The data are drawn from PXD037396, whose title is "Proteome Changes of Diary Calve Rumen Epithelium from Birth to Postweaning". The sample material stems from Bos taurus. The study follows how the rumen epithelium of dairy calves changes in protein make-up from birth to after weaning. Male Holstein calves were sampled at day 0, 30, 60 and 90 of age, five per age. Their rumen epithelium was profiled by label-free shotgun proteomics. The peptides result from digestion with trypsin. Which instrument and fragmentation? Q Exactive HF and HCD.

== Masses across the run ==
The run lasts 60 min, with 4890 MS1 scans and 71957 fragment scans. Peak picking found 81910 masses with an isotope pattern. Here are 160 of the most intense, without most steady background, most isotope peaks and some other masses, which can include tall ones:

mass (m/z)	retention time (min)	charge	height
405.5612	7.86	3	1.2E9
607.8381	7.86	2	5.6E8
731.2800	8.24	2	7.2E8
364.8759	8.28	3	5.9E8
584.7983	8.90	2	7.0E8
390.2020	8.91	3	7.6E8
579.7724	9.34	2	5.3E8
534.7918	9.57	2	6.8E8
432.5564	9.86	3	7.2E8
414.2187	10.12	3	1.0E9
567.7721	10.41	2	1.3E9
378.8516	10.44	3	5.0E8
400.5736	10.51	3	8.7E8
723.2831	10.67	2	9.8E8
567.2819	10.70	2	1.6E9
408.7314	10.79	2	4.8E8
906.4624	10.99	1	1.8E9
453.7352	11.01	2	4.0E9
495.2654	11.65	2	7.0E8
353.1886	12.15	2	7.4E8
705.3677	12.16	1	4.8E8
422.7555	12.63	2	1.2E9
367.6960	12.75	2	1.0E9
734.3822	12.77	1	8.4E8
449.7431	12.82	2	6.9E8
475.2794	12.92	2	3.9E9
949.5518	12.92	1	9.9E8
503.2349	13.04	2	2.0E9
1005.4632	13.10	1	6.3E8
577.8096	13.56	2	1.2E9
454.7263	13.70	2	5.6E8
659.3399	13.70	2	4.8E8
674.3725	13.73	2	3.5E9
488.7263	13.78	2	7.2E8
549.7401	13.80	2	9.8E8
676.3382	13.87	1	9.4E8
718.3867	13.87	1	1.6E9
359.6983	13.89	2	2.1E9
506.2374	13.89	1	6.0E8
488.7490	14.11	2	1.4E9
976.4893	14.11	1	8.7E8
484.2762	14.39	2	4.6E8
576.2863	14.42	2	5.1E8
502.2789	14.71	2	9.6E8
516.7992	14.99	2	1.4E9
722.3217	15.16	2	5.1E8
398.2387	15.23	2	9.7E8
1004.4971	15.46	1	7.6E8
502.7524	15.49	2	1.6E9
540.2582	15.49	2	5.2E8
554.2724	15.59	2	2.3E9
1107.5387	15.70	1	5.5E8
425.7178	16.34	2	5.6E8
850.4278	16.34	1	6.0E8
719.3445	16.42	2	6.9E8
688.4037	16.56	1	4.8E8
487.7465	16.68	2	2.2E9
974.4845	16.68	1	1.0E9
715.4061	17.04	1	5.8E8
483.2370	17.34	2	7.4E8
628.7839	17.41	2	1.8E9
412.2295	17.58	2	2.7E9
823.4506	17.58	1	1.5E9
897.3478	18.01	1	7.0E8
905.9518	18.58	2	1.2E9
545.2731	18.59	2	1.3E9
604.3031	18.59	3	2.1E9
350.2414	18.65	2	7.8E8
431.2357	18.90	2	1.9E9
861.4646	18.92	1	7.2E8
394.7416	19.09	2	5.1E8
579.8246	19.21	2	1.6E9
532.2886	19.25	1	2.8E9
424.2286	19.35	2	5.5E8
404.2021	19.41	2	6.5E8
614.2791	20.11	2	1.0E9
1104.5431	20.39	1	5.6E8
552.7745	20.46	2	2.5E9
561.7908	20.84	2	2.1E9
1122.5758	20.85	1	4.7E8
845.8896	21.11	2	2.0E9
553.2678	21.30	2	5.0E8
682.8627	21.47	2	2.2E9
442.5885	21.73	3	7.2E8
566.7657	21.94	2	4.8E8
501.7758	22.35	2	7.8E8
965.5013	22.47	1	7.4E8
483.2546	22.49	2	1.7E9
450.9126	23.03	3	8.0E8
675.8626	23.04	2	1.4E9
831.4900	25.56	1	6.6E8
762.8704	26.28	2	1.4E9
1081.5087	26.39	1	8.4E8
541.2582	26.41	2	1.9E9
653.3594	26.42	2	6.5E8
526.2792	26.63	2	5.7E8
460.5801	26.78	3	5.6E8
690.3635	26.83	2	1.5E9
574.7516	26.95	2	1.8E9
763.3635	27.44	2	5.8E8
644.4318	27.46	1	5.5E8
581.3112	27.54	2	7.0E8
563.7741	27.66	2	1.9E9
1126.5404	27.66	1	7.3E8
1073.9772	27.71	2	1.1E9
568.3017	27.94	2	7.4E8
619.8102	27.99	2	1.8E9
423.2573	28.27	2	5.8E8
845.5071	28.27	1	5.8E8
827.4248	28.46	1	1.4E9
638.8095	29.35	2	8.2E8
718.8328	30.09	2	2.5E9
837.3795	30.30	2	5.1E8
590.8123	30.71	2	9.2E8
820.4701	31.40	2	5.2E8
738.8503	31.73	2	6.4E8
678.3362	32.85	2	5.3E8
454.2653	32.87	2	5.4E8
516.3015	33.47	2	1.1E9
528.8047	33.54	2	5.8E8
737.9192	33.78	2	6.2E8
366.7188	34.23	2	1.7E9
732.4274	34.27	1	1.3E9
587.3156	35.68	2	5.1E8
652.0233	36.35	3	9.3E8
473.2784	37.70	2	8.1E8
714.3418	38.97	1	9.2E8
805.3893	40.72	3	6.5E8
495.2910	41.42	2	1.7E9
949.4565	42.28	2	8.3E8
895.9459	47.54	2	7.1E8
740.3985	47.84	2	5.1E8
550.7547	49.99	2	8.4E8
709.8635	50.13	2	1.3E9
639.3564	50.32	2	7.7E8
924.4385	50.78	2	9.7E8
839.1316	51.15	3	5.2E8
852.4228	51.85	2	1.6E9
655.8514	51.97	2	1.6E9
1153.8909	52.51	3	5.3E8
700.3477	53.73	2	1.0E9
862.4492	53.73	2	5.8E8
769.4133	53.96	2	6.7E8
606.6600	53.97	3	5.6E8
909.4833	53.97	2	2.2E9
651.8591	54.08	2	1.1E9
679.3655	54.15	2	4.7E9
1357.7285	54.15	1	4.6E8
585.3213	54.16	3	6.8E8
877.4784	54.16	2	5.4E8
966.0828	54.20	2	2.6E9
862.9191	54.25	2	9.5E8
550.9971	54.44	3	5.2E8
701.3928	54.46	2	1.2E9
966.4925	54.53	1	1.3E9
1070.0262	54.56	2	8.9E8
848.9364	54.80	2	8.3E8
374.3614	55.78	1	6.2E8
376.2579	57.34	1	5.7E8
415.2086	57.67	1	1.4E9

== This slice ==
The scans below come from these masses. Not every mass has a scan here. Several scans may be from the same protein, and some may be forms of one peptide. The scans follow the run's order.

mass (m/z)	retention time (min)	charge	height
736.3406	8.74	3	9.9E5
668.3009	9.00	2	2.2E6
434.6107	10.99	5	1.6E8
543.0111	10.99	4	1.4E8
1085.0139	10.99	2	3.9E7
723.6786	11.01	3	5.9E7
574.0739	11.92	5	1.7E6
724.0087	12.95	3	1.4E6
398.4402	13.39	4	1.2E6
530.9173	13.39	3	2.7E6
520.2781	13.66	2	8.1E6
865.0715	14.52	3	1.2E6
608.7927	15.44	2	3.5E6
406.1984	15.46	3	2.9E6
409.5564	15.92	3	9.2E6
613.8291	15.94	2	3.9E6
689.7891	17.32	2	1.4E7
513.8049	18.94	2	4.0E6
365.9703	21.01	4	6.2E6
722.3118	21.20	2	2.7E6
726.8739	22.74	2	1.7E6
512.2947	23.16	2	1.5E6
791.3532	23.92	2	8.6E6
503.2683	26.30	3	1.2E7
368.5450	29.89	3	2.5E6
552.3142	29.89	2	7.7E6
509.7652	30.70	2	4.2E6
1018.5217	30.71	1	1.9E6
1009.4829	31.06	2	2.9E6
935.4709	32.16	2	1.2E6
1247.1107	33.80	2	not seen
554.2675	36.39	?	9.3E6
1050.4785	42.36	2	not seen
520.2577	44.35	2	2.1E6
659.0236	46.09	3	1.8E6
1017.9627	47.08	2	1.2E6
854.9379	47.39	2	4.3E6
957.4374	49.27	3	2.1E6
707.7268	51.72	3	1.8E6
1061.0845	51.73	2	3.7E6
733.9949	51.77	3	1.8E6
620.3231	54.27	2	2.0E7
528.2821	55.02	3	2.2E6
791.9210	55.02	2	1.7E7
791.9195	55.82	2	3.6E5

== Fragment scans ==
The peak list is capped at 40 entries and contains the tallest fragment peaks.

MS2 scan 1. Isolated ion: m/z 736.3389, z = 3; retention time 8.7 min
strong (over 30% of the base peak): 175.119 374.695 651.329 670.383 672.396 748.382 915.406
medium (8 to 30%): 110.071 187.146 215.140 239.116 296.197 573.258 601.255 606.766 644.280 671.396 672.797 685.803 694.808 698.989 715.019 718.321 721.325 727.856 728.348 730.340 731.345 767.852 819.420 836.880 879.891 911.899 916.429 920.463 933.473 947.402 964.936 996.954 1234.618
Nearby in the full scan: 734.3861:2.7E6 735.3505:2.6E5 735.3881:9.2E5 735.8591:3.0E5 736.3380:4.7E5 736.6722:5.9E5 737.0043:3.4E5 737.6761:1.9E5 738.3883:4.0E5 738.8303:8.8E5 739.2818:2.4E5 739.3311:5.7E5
Ion assignments: 110.071 imm. H; 175.119 y1; 187.146 a2; 215.140 b2; 296.197 b3-H2O; 374.695 y7++; 644.280 b11++; 651.329 y6; 685.803 b12-H2O++; 694.808 b12++; 730.340 precursor-H2O+++; 731.345 y7-NH3; 748.382 y7; 819.420 y8; 879.891 y16-CH4SO++; 911.899 y16++; 915.406 y17-CH4SO++; 920.463 y9; 947.402 y17++; 964.936 y18-CH4SO++; 996.954 y18++
Shortlist:
1. LTVASHEEM(ox)HNTAPPGQGHR with a sodium ion in place of a proton (+21.982 Da); the site is not settled [40%]

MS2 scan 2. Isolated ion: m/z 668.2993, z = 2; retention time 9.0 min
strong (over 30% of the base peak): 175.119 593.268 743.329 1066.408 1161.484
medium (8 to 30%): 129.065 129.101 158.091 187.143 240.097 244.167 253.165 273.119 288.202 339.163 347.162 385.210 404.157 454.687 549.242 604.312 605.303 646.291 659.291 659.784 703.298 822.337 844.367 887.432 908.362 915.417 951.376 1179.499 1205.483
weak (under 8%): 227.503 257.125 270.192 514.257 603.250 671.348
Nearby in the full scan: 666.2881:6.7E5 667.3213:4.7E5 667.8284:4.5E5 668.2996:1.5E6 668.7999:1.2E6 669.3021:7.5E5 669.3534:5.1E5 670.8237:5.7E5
Ion assignments: 158.091 y1-NH3; 175.119 y1; 253.165 b2-NH3; 270.192 b2; 273.119 y2-NH3; 404.157 y3-NH3; 514.257 b4; 593.268 y5; 603.250 y10-NH3++; 659.291 precursor-H2O++; 659.784 precursor-NH3++; 743.329 b6; 822.337 y7; 844.367 b7; 915.417 b8; 951.376 y8; 1066.408 y9; 1161.484 b10; 1205.483 y10-NH3
Shortlist:
1. IRDENDTAMDR [99%]

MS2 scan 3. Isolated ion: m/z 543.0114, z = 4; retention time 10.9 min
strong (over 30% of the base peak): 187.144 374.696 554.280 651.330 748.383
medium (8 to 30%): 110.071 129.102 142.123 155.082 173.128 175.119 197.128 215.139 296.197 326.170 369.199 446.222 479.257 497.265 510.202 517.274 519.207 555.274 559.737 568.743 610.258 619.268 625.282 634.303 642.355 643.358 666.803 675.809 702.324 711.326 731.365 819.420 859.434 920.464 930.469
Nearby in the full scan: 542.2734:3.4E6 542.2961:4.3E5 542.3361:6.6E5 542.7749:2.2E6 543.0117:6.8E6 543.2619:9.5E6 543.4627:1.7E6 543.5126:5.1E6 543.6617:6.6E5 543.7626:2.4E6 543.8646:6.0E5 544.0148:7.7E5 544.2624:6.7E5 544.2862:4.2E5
Ion assignments: 110.071 imm. H; 155.082 int(PG); 175.119 y1; 187.144 a2; 197.128 b2-H2O; 215.139 b2; 296.197 b3-H2O; 326.170 y6++; 369.199 y3; 374.696 y7++; 497.265 y4; 554.280 y5; 625.282 b11++; 634.303 y6-NH3; 651.330 y6; 666.803 b12-H2O++; 675.809 b12++; 702.324 b13-H2O++; 711.326 b13++; 731.365 y7-NH3; 748.383 y7; 819.420 y8; 920.464 y9
Shortlist:
1. LTVASHEEMHNTAPPGQGHR [99%]

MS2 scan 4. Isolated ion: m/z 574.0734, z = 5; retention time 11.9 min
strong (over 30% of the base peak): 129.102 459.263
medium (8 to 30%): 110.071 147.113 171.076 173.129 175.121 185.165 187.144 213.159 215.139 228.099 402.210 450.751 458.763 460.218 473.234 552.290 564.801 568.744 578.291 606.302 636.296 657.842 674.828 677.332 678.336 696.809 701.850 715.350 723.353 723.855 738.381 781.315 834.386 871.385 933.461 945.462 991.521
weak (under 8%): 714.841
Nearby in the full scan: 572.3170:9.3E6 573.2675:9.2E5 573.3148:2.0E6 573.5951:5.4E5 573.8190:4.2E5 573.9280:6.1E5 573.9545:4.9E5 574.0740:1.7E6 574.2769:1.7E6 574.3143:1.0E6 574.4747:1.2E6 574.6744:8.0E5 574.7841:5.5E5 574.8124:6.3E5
Relative to scan 3, this peptide measures about 697.31 Da heavier. Recurring here: scan 3's b2. Moved by the same mass, divided by the ion's charge: scan 3's y6++ to 674.828 (y13++ here), y7++ to 723.353 (y14++ here).
Ion assignments: 110.071 imm. H; 129.102 y1-H2O; 147.113 y1; 187.144 a2; 215.139 b2; 578.291 y6; 674.828 y13++; 714.841 y14-NH3++; 715.350 y7; 723.353 y14++; 723.855 y14++ isotope; 738.381 b7
Shortlist:
1. LTVASHEEMHNTAPPGQGHR(cit)HGPGYGK [80%]
2. LTVASHEEMHNTAPPGQ(deam)GHRHGPGYGK [10%]

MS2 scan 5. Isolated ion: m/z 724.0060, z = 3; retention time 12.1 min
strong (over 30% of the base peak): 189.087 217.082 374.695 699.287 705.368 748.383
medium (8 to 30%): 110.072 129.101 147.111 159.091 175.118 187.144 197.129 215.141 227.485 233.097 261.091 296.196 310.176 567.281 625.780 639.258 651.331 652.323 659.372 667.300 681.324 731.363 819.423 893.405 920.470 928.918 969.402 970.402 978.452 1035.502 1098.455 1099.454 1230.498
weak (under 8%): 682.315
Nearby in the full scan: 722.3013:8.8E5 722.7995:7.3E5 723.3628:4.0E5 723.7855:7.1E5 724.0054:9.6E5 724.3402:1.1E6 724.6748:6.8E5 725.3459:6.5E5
Relative to scan 3, this peptide measures about 0.98 Da heavier. Shared peaks include scan 3's b2, y1, y6, y7, y7++, y8 and y9. Shifted by that mass, divided by the ion's charge: scan 3's b11++ to 625.780.
Ion assignments: 110.072 imm. H; 175.118 y1; 187.144 a2; 197.129 b2-H2O; 215.141 b2; 296.196 b3-H2O; 374.695 y7++; 625.780 b11++; 651.331 y6; 667.300 b12-H2O++; 731.363 y7-NH3; 748.383 y7; 819.423 y8; 893.405 y16++; 920.470 y9; 928.918 y17++; 978.452 y18++; 1035.502 y10
Shortlist:
1. LTVASHEEMHN(deam)TAPPGQGHR [90%]

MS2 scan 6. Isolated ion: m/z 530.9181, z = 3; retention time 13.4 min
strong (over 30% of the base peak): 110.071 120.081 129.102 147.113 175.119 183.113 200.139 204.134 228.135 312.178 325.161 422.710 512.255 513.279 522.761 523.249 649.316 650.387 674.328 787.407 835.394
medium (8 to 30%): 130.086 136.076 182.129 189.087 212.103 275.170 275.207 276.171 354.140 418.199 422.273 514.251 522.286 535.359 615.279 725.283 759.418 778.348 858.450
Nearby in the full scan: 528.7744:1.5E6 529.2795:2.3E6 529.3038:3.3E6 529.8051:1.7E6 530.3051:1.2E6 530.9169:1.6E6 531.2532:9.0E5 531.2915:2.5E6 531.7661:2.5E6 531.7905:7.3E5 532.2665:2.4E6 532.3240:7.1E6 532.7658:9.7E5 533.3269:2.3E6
Ion assignments: 110.071 imm. H; 120.081 imm. F; 129.102 y1-H2O; 130.086 y1-NH3; 147.113 y1; 189.087 a2; 275.207 y2; 354.140 b3; 422.273 y3; 535.359 y4; 650.387 y5; 725.283 b6
Shortlist:
1. SEHQQDSEDLFKK [99%]

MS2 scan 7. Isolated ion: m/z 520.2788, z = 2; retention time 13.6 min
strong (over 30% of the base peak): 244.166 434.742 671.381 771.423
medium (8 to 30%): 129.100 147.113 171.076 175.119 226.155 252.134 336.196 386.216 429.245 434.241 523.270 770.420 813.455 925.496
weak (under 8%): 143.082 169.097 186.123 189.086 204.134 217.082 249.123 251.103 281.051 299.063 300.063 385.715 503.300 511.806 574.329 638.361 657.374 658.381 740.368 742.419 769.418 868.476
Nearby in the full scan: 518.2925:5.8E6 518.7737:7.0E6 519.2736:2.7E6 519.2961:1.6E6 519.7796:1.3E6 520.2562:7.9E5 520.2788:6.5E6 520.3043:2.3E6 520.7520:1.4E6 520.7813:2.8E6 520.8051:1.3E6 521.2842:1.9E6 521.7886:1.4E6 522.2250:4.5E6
Ion assignments: 175.119 y1; 336.196 y6++; 574.329 y5; 671.381 y6; 742.419 y7; 813.455 y8
Shortlist:
1. EPAAPASIQR [99%]

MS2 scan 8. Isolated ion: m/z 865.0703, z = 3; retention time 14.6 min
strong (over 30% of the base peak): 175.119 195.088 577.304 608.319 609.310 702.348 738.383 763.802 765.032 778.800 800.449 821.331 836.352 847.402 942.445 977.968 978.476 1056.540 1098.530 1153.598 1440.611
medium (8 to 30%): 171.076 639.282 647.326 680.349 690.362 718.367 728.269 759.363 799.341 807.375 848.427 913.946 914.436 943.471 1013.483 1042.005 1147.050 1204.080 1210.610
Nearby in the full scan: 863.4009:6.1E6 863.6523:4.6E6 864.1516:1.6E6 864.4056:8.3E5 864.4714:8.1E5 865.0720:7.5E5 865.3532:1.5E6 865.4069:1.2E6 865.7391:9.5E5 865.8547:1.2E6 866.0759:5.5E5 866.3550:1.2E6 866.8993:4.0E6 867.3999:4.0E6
Ion assignments: no assignments
Shortlist: not identified

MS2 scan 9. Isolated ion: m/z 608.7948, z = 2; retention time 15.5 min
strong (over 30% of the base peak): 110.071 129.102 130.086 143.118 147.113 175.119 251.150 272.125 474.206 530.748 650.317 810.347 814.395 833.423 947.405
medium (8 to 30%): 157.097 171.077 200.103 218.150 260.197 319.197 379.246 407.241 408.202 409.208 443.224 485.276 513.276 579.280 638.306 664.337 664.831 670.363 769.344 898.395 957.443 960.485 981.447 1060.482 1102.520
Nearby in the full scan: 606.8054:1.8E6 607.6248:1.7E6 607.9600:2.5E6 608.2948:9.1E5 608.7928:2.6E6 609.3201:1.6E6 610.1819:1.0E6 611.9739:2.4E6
Ion assignments: 110.071 imm. H; 129.102 a2; 130.086 y1-NH3; 147.113 y1; 157.097 b2; 218.150 y2; 251.150 int(LH); 319.197 y3; 379.246 a4; 407.241 b4; 474.206 y8++; 530.748 y9++; 579.280 y5; 638.306 b6; 650.317 y6; 769.344 b7; 810.347 y7; 898.395 b8; 947.405 y8; 1060.482 y9
Shortlist:
1. GVLHC(cam)AMETAK [99%]

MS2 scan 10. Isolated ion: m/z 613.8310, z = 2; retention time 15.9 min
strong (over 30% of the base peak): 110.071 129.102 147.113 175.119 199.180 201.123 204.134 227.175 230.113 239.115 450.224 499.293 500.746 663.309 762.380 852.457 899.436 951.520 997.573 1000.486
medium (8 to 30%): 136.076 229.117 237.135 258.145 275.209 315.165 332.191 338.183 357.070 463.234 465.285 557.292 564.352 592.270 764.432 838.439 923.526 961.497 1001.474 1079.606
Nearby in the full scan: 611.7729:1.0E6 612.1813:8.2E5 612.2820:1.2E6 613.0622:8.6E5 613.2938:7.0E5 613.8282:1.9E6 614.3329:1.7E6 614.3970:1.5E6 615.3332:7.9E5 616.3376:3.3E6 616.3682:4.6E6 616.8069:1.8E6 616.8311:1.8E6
Ion assignments: 110.071 imm. H; 129.102 y1-H2O; 147.113 y1; 199.180 a2; 204.134 y2; 227.175 b2; 237.135 int(HV); 239.115 int(TH); 315.165 y3-NH3; 332.191 y3; 338.183 int(THV); 450.224 y8++; 463.234 y4; 465.285 b4; 500.746 y9++; 557.292 y10++; 564.352 b5; 592.270 y5; 663.309 y6; 762.380 y7; 764.432 b7; 899.436 y8; 1000.486 y9
Shortlist:
1. ILTHVAEMQGK [99%]

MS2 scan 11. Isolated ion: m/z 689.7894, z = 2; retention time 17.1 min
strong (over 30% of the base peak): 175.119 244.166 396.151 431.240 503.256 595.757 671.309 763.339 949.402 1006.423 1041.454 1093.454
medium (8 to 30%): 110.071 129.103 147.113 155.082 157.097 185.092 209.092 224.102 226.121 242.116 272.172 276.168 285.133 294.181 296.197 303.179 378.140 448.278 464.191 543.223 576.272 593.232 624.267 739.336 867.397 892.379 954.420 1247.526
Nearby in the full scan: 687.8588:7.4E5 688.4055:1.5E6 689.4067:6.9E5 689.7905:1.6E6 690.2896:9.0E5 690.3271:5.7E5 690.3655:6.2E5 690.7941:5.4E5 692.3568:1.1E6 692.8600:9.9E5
Ion assignments: 155.082 int(GP); 157.097 int(PS-CO); 175.119 y1; 185.092 int(PS); 464.191 y3; 593.232 y4; 595.757 y11++; 624.267 y12++; 763.339 y6; 892.379 y7; 949.402 y8; 1006.423 y9; 1093.454 y10; 1247.526 y12
Shortlist:
1. MGPSGGEGLEC(cam)ER [99%]

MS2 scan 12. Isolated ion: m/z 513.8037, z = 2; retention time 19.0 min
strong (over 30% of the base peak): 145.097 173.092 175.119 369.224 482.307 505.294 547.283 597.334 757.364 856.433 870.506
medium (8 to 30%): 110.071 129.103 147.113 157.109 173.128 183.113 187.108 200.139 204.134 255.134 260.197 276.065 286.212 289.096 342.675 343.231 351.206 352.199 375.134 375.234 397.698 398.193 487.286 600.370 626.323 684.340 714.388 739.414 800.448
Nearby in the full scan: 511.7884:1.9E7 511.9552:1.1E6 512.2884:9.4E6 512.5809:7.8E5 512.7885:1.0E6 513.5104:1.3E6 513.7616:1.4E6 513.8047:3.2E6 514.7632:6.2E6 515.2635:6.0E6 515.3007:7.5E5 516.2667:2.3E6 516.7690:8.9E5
Ion assignments: 157.109 y1-H2O; 175.119 y1; 505.294 precursor-NH3++; 626.323 b6; 739.414 b7; 870.506 y8
Shortlist:
1. RPTAAELLR [99%]
Apparently also in the isolation window: TAVC(cam)DIPPR, 2+, precursor 514.76. Ions: 173.092 b2; 369.224 y3; 482.307 y4; 597.334 y5; 757.364 y6; 856.433 y7

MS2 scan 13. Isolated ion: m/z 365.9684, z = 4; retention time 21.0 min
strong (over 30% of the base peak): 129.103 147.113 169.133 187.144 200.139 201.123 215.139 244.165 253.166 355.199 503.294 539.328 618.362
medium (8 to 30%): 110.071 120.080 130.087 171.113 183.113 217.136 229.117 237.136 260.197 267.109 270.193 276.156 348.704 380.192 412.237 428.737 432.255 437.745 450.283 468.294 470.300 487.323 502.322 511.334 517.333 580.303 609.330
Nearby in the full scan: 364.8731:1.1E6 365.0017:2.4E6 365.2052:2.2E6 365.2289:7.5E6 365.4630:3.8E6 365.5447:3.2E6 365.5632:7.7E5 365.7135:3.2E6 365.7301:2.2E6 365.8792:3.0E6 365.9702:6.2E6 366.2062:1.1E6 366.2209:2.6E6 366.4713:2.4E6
Ion assignments: 110.071 imm. H; 129.103 y1-H2O; 130.087 y1-NH3; 147.113 y1; 244.165 y2; 253.166 b2-NH3; 270.193 b2; 380.192 int(LEH); 412.237 y7++; 450.283 b4-H2O; 468.294 b4; 511.334 a5; 539.328 b5; 609.330 y5
Shortlist:
1. IRPTAVTLEHVPK [99%]

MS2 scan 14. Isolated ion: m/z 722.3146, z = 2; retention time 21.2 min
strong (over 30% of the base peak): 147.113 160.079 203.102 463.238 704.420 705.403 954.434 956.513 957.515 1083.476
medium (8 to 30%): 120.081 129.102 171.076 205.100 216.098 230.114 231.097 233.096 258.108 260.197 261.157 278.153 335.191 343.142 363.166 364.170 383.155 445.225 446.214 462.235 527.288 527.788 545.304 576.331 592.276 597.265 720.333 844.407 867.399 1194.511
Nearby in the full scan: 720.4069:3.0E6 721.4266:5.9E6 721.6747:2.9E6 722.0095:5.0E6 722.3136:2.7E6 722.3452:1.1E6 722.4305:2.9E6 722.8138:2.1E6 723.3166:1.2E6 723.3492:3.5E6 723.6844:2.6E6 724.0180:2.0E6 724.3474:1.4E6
Ion assignments: 120.081 imm. F; 129.102 y1-H2O; 147.113 y1; 205.100 a2; 233.096 b2; 278.153 y2; 343.142 b3-H2O; 363.166 int(SFQ); 445.225 y4-H2O; 463.238 y4; 592.276 y5; 597.265 y10-H2O++; 720.333 y6; 867.399 y7; 954.434 y8; 1083.476 y9; 1194.511 y10-NH3
Shortlist:
1. MTQESFQENAMK [99%]

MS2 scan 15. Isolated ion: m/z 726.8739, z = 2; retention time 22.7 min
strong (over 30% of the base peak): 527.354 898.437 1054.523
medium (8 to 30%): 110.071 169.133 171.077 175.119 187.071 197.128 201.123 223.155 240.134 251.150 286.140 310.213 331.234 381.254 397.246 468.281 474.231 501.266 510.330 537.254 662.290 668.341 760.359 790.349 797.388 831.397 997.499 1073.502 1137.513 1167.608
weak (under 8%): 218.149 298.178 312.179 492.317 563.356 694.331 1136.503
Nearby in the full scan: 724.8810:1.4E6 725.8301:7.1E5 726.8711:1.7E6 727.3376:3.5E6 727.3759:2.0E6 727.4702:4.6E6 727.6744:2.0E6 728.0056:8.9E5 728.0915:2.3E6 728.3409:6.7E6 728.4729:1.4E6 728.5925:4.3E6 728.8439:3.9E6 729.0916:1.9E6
Ion assignments: 110.071 imm. H; 175.119 y1; 187.071 b2; 286.140 b3; 312.179 y2; 668.341 y5; 797.388 y6; 898.437 y7; 997.499 y8; 1054.523 y9; 1167.608 y10
Shortlist:
1. EGVIGVTEEQVHR [99%]

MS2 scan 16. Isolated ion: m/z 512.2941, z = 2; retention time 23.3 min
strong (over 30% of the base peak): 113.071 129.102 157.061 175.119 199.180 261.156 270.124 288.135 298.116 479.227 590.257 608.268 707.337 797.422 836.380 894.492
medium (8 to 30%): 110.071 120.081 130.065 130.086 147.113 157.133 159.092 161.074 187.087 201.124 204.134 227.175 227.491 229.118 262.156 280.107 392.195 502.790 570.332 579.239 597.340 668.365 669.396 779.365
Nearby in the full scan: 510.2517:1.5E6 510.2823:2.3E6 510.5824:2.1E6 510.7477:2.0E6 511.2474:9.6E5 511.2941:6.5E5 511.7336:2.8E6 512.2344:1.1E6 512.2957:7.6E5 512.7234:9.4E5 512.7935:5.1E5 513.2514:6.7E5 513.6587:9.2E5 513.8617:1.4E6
Ion assignments: 175.119 y1; 199.180 a2; 227.175 b2; 597.340 y5; 668.365 y6; 797.422 y7
Shortlist:
1. IIEAPVPER [99%]
Apparently also in the isolation window: EWVESMGGK, 2+, precursor 511.73. Ions: 147.113 y1; 204.134 y2; 261.156 y3; 392.195 y4; 479.227 y5; 608.268 y6; 707.337 y7

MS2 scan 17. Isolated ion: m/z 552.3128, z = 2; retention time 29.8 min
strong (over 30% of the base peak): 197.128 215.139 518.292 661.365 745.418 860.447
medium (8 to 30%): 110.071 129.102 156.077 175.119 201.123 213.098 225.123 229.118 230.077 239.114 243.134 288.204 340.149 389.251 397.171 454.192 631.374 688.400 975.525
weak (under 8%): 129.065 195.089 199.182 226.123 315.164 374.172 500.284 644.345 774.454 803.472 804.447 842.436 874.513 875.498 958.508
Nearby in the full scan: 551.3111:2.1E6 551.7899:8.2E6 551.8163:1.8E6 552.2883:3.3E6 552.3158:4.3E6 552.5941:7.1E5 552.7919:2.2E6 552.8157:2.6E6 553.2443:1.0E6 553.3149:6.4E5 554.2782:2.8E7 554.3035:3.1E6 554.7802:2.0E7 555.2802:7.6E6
Ion assignments: 175.119 y1; 226.123 b2-NH3; 288.204 y2; 315.164 int(NSI); 374.172 int(PFE); 644.345 y5-NH3; 661.365 y5; 774.454 y6; 958.508 y8-NH3; 975.525 y8
Shortlist:
1. KNSIPFELR [99%]

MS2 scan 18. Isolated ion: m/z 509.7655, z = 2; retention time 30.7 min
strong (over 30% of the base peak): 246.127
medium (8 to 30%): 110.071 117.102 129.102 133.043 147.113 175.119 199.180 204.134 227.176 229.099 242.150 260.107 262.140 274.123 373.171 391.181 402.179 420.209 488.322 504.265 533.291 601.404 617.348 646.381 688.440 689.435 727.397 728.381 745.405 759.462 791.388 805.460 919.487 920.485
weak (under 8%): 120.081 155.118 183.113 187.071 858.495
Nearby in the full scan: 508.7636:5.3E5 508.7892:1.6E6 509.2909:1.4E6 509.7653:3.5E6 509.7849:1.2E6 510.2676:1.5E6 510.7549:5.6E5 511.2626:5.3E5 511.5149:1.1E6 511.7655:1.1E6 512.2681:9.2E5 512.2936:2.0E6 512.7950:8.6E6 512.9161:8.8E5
Ion assignments: 129.102 y1-H2O; 133.043 a1; 147.113 y1; 199.180 int(LL-CO); 227.176 int(LL); 242.150 int(LQ); 246.127 a2; 262.140 y2; 274.123 b2; 373.171 y3-H2O; 391.181 y3; 402.179 b3; 504.265 y4; 617.348 y5; 727.397 y6-H2O; 728.381 y6-NH3; 745.405 y6; 858.495 y7
Shortlist:
1. C(cam)LQLLEDK [99%]
Apparently also in the isolation window: VC(cam)ILITDGK, 2+, precursor 509.78. Ions: 204.134 y2; 260.107 b2; 420.209 y4; 533.291 y5; 759.462 y7; 919.487 y8

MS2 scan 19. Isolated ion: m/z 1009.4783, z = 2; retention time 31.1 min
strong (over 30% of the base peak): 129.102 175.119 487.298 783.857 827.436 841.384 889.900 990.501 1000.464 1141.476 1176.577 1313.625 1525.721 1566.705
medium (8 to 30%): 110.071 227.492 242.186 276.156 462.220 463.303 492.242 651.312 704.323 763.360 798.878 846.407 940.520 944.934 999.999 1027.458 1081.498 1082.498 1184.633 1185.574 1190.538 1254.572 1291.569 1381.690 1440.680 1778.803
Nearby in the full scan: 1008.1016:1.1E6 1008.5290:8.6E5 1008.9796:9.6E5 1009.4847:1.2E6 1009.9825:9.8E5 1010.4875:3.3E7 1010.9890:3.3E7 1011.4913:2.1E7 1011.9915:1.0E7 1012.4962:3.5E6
Ion assignments: 110.071 imm. H; 175.119 y1; 487.298 y4; 492.242 b4; 704.323 b6; 763.360 y12++; 798.878 y13++; 827.436 y7; 841.384 b7; 944.934 y15++; 990.501 y8; 1000.464 precursor-NH3++; 1027.458 b8; 1176.577 y9; 1190.538 b9; 1313.625 y10; 1525.721 y12
Shortlist:
1. KYEAPDHWYPQDLQAR via the M+1 peak [99%]

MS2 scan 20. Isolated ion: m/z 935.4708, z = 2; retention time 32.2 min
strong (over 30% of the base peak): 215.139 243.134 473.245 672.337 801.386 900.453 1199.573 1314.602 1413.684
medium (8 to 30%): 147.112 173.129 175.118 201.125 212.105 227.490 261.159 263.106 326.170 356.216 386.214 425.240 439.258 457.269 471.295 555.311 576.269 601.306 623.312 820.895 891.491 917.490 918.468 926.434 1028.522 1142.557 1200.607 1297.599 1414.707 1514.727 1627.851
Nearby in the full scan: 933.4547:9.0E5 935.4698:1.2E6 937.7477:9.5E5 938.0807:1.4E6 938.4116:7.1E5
Ion assignments: 173.129 int(TV-CO); 175.118 y1; 201.125 int(TV); 212.105 int(PN); 215.139 a2; 243.134 b2; 356.216 b3; 386.214 y3; 439.258 b4-H2O; 457.269 b4; 473.245 y4; 601.306 y5; 672.337 y6; 801.386 y7; 900.453 y8; 1028.522 y9; 1142.557 y10; 1199.573 y11; 1297.599 y12-NH3; 1314.602 y12; 1413.684 y13; 1514.727 y14
Shortlist:
1. IELTVDGNQVEAQSPNR [99%]

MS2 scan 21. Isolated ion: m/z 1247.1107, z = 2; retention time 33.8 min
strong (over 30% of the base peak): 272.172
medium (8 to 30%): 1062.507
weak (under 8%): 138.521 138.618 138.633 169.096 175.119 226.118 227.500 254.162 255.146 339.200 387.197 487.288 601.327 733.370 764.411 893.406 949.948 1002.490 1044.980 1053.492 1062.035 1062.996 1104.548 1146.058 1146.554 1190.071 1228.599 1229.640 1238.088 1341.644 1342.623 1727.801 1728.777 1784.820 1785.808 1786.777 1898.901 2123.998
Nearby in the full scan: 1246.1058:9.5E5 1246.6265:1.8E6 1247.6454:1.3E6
Ion assignments: 175.119 y1; 1002.490 y8; 1053.492 y19-H2O++; 1062.507 y19++; 1146.554 y21++; 1190.071 y22++; 1238.088 precursor-NH3++; 1341.644 y11; 1727.801 y15; 1784.820 y16; 1785.808 y16 isotope; 2123.998 y19
Shortlist:
1. LSPAPQ(deam)LGPSSDTHTYYSESVVR via the M+1 peak [85%]

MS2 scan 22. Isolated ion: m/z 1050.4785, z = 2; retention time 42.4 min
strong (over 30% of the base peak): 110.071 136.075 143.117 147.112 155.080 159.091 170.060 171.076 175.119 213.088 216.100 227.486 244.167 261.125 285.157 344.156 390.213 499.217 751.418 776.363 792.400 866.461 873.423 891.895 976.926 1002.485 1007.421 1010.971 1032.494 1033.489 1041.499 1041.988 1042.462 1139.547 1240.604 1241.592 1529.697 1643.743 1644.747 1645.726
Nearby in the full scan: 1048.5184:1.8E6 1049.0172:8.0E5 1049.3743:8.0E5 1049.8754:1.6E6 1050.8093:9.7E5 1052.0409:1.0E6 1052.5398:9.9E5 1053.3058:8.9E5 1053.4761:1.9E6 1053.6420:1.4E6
Ion assignments: 147.112 y1; 216.100 b2; 244.167 y2; 285.157 int(GIN); 344.156 b4; 751.418 y6; 866.461 y7; 1041.499 precursor-H2O++; 1041.988 precursor-NH3++; 1139.547 y9; 1240.604 y10; 1529.697 y12; 1643.743 y13; 1644.747 y13 isotope
Shortlist:
1. NTAGINC(cam)ETC(cam)IDGFFRPK [99%]

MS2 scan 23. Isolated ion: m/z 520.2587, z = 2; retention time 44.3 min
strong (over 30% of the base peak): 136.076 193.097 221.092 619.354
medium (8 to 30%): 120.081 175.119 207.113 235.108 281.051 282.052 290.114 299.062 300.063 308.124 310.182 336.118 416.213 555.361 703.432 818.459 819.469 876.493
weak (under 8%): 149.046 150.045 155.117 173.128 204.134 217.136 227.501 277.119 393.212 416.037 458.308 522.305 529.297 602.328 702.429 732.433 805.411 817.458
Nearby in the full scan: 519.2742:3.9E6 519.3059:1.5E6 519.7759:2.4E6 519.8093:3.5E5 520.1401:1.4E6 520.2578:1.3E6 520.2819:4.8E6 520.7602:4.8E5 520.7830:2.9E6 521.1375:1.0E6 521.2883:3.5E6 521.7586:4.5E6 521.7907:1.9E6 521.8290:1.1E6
Ion assignments: 120.081 imm. F; 204.134 y2; 207.113 a2; 235.108 b2; 416.213 y4; 529.297 y5; 805.411 y7
Shortlist:
1. FSFELPDGK [90%]
Apparently also in the isolation window: GYDFPAVLR, 2+, precursor 519.28. Ions: 175.119 y1; 221.092 b2; 336.118 b3; 458.308 y4; 555.361 y5; 702.429 y6; 817.458 y7

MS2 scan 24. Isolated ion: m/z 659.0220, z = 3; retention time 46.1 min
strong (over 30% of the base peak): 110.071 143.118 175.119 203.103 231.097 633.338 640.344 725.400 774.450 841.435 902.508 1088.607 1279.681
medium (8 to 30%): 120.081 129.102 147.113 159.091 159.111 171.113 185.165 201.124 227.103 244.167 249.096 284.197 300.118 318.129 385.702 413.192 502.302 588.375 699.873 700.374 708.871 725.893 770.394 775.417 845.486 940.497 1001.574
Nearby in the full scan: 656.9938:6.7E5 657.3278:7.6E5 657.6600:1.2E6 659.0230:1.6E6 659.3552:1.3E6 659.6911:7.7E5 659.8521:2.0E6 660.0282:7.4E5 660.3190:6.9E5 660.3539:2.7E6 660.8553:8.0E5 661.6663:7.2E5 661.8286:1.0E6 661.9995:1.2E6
Ion assignments: 110.071 imm. H; 120.081 imm. F; 143.118 a2; 171.113 b2; 175.119 y1; 227.103 int(PE); 284.197 b3; 385.702 y6++; 413.192 int(FQH); 502.302 y4; 633.338 y5; 640.344 y11++; 699.873 y12-H2O++; 700.374 y12-H2O++ isotope; 708.871 y12++; 770.394 y6; 775.417 b7-H2O; 841.435 y7; 940.497 y8; 1279.681 y11
Shortlist:
1. GIIFQHPEIVAHMDLVR [99%]
Apparently also in the isolation window: TESVGAWGASILK, 2+, precursor 659.85. Ions: 147.113 y1; 231.097 b2; 318.129 b3; 588.375 y6; 774.450 y7; 845.486 y8; 902.508 y9; 1001.574 y10; 1088.607 y11

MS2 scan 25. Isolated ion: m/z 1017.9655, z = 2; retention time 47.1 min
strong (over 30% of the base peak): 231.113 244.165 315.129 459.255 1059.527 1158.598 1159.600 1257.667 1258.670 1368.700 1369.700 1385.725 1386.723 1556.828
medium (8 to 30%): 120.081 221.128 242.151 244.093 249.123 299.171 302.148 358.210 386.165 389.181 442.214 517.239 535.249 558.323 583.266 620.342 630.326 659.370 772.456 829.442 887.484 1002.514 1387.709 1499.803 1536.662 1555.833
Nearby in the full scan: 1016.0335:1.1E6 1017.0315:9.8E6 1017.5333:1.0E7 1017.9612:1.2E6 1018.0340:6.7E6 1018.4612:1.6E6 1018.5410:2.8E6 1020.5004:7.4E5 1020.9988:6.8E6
Ion assignments: no assignments
Shortlist: no reliable match

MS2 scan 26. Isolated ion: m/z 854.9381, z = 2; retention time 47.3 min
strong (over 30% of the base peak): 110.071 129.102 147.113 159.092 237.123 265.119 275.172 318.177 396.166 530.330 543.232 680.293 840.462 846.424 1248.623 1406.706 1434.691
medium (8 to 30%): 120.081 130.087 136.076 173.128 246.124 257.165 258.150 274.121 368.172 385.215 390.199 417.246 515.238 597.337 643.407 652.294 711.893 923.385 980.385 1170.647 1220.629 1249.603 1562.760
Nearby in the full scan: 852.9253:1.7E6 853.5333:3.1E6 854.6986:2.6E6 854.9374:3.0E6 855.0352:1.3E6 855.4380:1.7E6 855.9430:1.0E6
Ion assignments: 120.081 imm. F; 129.102 y1-H2O; 130.087 y1-NH3; 147.113 y1; 159.092 imm. W; 275.172 y2; 385.215 b3; 840.462 b8; 846.424 precursor-NH3++; 1220.629 a12; 1248.623 b12; 1406.706 a13; 1434.691 b13; 1562.760 b14
Shortlist:
1. RLDALAAEFSSSWQK [90%]
Apparently also in the isolation window: TYSWDNAQVILVGNK, 2+, precursor 854.44. Ions: 265.119 b2; 318.177 y3; 417.246 y4; 530.330 y5; 1170.647 y11

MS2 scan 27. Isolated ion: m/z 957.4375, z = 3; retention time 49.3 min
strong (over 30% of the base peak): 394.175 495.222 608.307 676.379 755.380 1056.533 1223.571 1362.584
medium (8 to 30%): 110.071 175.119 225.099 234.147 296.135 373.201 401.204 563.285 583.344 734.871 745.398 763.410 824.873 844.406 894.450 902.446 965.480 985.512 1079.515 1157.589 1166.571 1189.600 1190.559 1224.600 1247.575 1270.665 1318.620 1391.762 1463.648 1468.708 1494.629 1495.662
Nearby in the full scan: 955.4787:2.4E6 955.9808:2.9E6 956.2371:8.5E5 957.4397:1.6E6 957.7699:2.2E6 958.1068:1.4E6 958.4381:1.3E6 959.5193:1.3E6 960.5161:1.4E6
Ion assignments: 110.071 imm. H; 225.099 b2; 234.147 y2; 296.135 b3; 373.201 b8-H2O++; 394.175 y3; 495.222 y4; 563.285 b6; 608.307 y5; 676.379 b7; 745.398 b8-H2O; 755.380 y6; 763.410 b8; 894.450 b9; 902.446 y7; 965.480 b10; 1166.571 b12; 1223.571 b13; 1362.584 y11; 1463.648 y12
Shortlist:
1. HSAPGLLSMANSGPSTN(deam)GC(cam)QFFITC(cam)SK [95%]

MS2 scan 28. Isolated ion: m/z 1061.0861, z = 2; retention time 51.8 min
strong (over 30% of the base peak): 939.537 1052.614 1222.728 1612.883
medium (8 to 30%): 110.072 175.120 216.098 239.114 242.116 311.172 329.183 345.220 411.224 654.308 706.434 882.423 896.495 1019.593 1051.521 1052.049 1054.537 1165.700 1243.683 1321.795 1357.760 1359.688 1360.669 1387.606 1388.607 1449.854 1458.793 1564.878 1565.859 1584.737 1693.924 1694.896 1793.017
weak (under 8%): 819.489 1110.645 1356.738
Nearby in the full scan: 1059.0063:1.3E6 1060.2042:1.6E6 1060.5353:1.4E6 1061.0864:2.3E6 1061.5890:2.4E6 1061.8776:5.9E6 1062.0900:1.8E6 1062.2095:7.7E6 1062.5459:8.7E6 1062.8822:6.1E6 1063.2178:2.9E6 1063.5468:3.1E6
Ion assignments: 175.120 y1; 216.098 b2; 311.172 b3-H2O; 329.183 b3; 345.220 y3; 411.224 b4-NH3; 654.308 b6-H2O; 882.423 b8-NH3; 939.537 y8; 1052.614 y9; 1165.700 y10; 1222.728 y11; 1321.795 y12; 1449.854 y13; 1564.878 y14; 1693.924 y15
Shortlist:
1. QSLVEDQVGLLPQQLQAVR [99%]

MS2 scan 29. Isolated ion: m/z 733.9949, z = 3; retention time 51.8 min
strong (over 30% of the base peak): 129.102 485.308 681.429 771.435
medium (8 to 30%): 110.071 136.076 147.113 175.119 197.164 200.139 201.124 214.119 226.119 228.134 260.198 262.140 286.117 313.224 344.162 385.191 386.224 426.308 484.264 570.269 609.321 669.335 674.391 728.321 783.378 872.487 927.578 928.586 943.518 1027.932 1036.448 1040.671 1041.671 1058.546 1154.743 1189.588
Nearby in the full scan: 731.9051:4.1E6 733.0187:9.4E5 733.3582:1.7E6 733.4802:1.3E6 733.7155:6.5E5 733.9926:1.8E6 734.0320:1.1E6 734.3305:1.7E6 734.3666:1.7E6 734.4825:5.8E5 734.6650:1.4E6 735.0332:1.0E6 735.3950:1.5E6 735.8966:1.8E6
Ion assignments: 129.102 y1-H2O; 147.113 y1; 226.119 b2-NH3; 262.140 y2; 728.321 precursor-NH3+++; 1027.932 y18-NH3++; 1036.448 y18++
Shortlist:
1. KNEAAINEIMEDLDTNVDK plus a calcium ion in place of two protons (+37.947 Da), site not determined [40%]

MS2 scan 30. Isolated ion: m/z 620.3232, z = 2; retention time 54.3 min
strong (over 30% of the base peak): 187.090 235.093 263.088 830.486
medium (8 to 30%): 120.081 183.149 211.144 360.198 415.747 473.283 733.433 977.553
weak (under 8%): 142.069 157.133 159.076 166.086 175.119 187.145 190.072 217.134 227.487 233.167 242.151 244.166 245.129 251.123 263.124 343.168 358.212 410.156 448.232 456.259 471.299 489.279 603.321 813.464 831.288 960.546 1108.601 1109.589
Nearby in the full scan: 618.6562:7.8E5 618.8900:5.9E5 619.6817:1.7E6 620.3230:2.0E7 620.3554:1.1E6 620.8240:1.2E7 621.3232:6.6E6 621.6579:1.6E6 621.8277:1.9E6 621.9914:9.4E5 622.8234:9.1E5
Ion assignments: 120.081 imm. F; 175.119 y1; 183.149 int(PI-CO); 211.144 int(PI); 217.134 int(FP-CO); 235.093 a2; 245.129 int(FP); 263.088 b2; 343.168 y3-NH3; 358.212 int(FPI); 360.198 y3; 410.156 b3; 415.747 y7++; 456.259 y4-NH3; 471.299 int(PIFL); 473.283 y4; 489.279 y8++; 603.321 y5-NH3; 733.433 y6; 813.464 y7-NH3; 830.486 y7; 977.553 y8; 1108.601 y9
Shortlist:
1. MMFPIFLGQR [99%]

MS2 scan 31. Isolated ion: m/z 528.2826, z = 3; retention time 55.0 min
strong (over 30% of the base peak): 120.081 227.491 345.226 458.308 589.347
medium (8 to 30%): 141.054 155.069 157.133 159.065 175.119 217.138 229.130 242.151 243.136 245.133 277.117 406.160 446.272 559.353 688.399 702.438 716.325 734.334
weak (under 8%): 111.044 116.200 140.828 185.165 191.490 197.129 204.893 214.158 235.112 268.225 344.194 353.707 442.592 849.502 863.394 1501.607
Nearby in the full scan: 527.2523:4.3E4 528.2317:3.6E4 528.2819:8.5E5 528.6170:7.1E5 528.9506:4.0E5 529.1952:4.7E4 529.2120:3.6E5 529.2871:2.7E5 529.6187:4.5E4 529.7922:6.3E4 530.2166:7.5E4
Ion assignments: 120.081 imm. F; 175.119 y1; 214.158 a2; 217.138 int(IM-CO); 229.130 y2-NH3; 242.151 b2; 245.133 int(IM); 277.117 int(FE); 345.226 y3; 406.160 int(FEE); 458.308 y4; 589.347 y5; 702.438 y6; 716.325 b6-H2O; 734.334 b6; 849.502 y7; 863.394 b7-H2O
Shortlist:
1. QLSFEEFIMLVAR [99%]

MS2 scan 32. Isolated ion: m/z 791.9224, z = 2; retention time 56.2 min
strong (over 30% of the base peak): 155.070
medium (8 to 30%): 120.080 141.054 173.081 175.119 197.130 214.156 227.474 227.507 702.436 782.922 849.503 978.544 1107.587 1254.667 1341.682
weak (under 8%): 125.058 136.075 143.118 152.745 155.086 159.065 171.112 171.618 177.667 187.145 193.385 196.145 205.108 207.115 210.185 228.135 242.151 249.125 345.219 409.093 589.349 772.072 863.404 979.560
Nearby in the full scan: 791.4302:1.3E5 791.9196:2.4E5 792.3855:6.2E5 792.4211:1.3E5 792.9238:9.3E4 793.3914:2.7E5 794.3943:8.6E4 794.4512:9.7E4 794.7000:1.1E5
The same neutral mass as scan 31, in a different charge state. Recurring here: that scan's b2, y1, y3, y5, y6 and y7.
Ion assignments: 120.080 imm. F; 175.119 y1; 214.156 a2; 242.151 b2; 345.219 y3; 589.349 y5; 702.436 y6; 782.922 precursor-H2O++; 849.503 y7; 863.404 b7-H2O; 978.544 y8; 1107.587 y9; 1254.667 y10; 1341.682 y11
Shortlist:
1. QLSFEEFIMLVAR [99%]

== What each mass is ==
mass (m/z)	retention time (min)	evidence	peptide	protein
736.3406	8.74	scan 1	LTVASHEEM(ox)HNTAPPGQGHR and a sodium ion in place of a proton (+21.982 Da), position not fixed by the fragments (only a guess)	S100A9, if the peptide is right
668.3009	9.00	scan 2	IRDENDTAMDR	CASP1
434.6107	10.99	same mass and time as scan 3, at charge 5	LTVASHEEMHNTAPPGQGHR	S100A9
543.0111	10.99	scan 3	LTVASHEEMHNTAPPGQGHR	S100A9
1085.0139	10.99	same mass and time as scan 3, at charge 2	LTVASHEEMHNTAPPGQGHR	S100A9
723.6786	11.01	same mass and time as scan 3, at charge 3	LTVASHEEMHNTAPPGQGHR	S100A9
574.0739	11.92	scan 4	LTVASHEEMHNTAPPGQGHR(cit)HGPGYGK (site uncertain)	S100A9
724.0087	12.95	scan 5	LTVASHEEMHN(deam)TAPPGQGHR	S100A9
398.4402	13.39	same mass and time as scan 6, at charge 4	SEHQQDSEDLFKK	SUN2
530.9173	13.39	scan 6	SEHQQDSEDLFKK	SUN2
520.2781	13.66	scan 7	EPAAPASIQR	LASP1
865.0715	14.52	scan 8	unknown	-
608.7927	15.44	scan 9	GVLHC(cam)AMETAK	SLC25A10
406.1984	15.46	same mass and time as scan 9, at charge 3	GVLHC(cam)AMETAK	SLC25A10
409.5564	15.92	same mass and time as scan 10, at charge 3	ILTHVAEMQGK	SUN2
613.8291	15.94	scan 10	ILTHVAEMQGK	SUN2
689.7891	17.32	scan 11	MGPSGGEGLEC(cam)ER	LASP1
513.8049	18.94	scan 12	RPTAAELLR	OXSR1
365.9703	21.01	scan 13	IRPTAVTLEHVPK	SUN2
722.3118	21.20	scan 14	MTQESFQENAMK	SUN2
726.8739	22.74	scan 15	EGVIGVTEEQVHR	SUN2
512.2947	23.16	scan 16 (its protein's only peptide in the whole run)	IIEAPVPER	HMGN5 (rests on one peptide)
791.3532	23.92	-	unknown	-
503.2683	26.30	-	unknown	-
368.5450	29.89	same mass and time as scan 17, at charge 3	KNSIPFELR	GSTT2
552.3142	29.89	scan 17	KNSIPFELR	GSTT2
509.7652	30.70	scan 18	C(cam)LQLLEDK	GSTT2
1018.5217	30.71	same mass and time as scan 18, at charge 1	C(cam)LQLLEDK	GSTT2
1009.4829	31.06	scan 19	KYEAPDHWYPQDLQAR via the M+1 peak	GSTT2
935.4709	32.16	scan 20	IELTVDGNQVEAQSPNR	LAMA2
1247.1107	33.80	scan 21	LSPAPQ(deam)LGPSSDTHTYYSESVVR via the M+1 peak	SUN2
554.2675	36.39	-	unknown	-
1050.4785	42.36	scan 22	NTAGINC(cam)ETC(cam)IDGFFRPK	LAMA2
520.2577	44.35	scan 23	FSFELPDGK	CASP1
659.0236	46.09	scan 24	GIIFQHPEIVAHMDLVR	LAMA2
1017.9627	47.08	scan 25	unknown	-
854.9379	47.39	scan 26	RLDALAAEFSSSWQK	SUN2
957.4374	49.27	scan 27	HSAPGLLSMANSGPSTN(deam)GC(cam)QFFITC(cam)SK	PPIH
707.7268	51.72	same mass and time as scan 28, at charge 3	QSLVEDQVGLLPQQLQAVR	SUN2
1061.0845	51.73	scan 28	QSLVEDQVGLLPQQLQAVR	SUN2
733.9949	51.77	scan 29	KNEAAINEIMEDLDTNVDK with a calcium ion in place of two protons (+37.947 Da) (unlocalised) (only a guess)	S100A9, if the peptide is right
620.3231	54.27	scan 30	MMFPIFLGQR	GSTT2
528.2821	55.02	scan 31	QLSFEEFIMLVAR	S100A9
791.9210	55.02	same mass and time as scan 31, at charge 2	QLSFEEFIMLVAR	S100A9
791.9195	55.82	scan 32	QLSFEEFIMLVAR	S100A9

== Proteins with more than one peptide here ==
- Scans 2 and 23: 2 peptides of Caspase-1 (CASP1, A0A3Q1MFA5). These scans cover residues 43-53 and 374-382 of its 403 residues.
- Scans 3, 4, 5, 31 and 32: 3 peptides of Protein S100-A9 (S100A9, P28783). These scans cover residues 73-112 of its 156 residues. Scans 1 and 29 may belong here too.
- Scans 6, 10, 13, 14, 15, 21, 26 and 28: 8 peptides of Sad1 and UNC84 domain containing 2 (SUN2, F6PTU3). These scans cover residues 153-175, 393-407, 472-484, 506-517, 540-558, 600-610, 626-638 and 727-739 of its 825 residues.
- Scans 7 and 11: 2 peptides of LIM and SH3 domain protein 1 (LASP1, Q3B7M5). These scans cover residues 131-143 and 187-196 of its 260 residues.
- Scans 17, 18, 19 and 30: 4 peptides of Glutathione S-transferase theta 2 (GSTT2, A0ABI0P3R2). These scans cover residues 65-73, 119-134, 160-169 and 185-192 of its 300 residues.
- Scans 20, 22 and 24: 3 peptides of Laminin subunit alpha-2 (LAMA2, F1MMT2). These scans cover residues 390-407, 1215-1231 and 3037-3053 of its 3122 residues.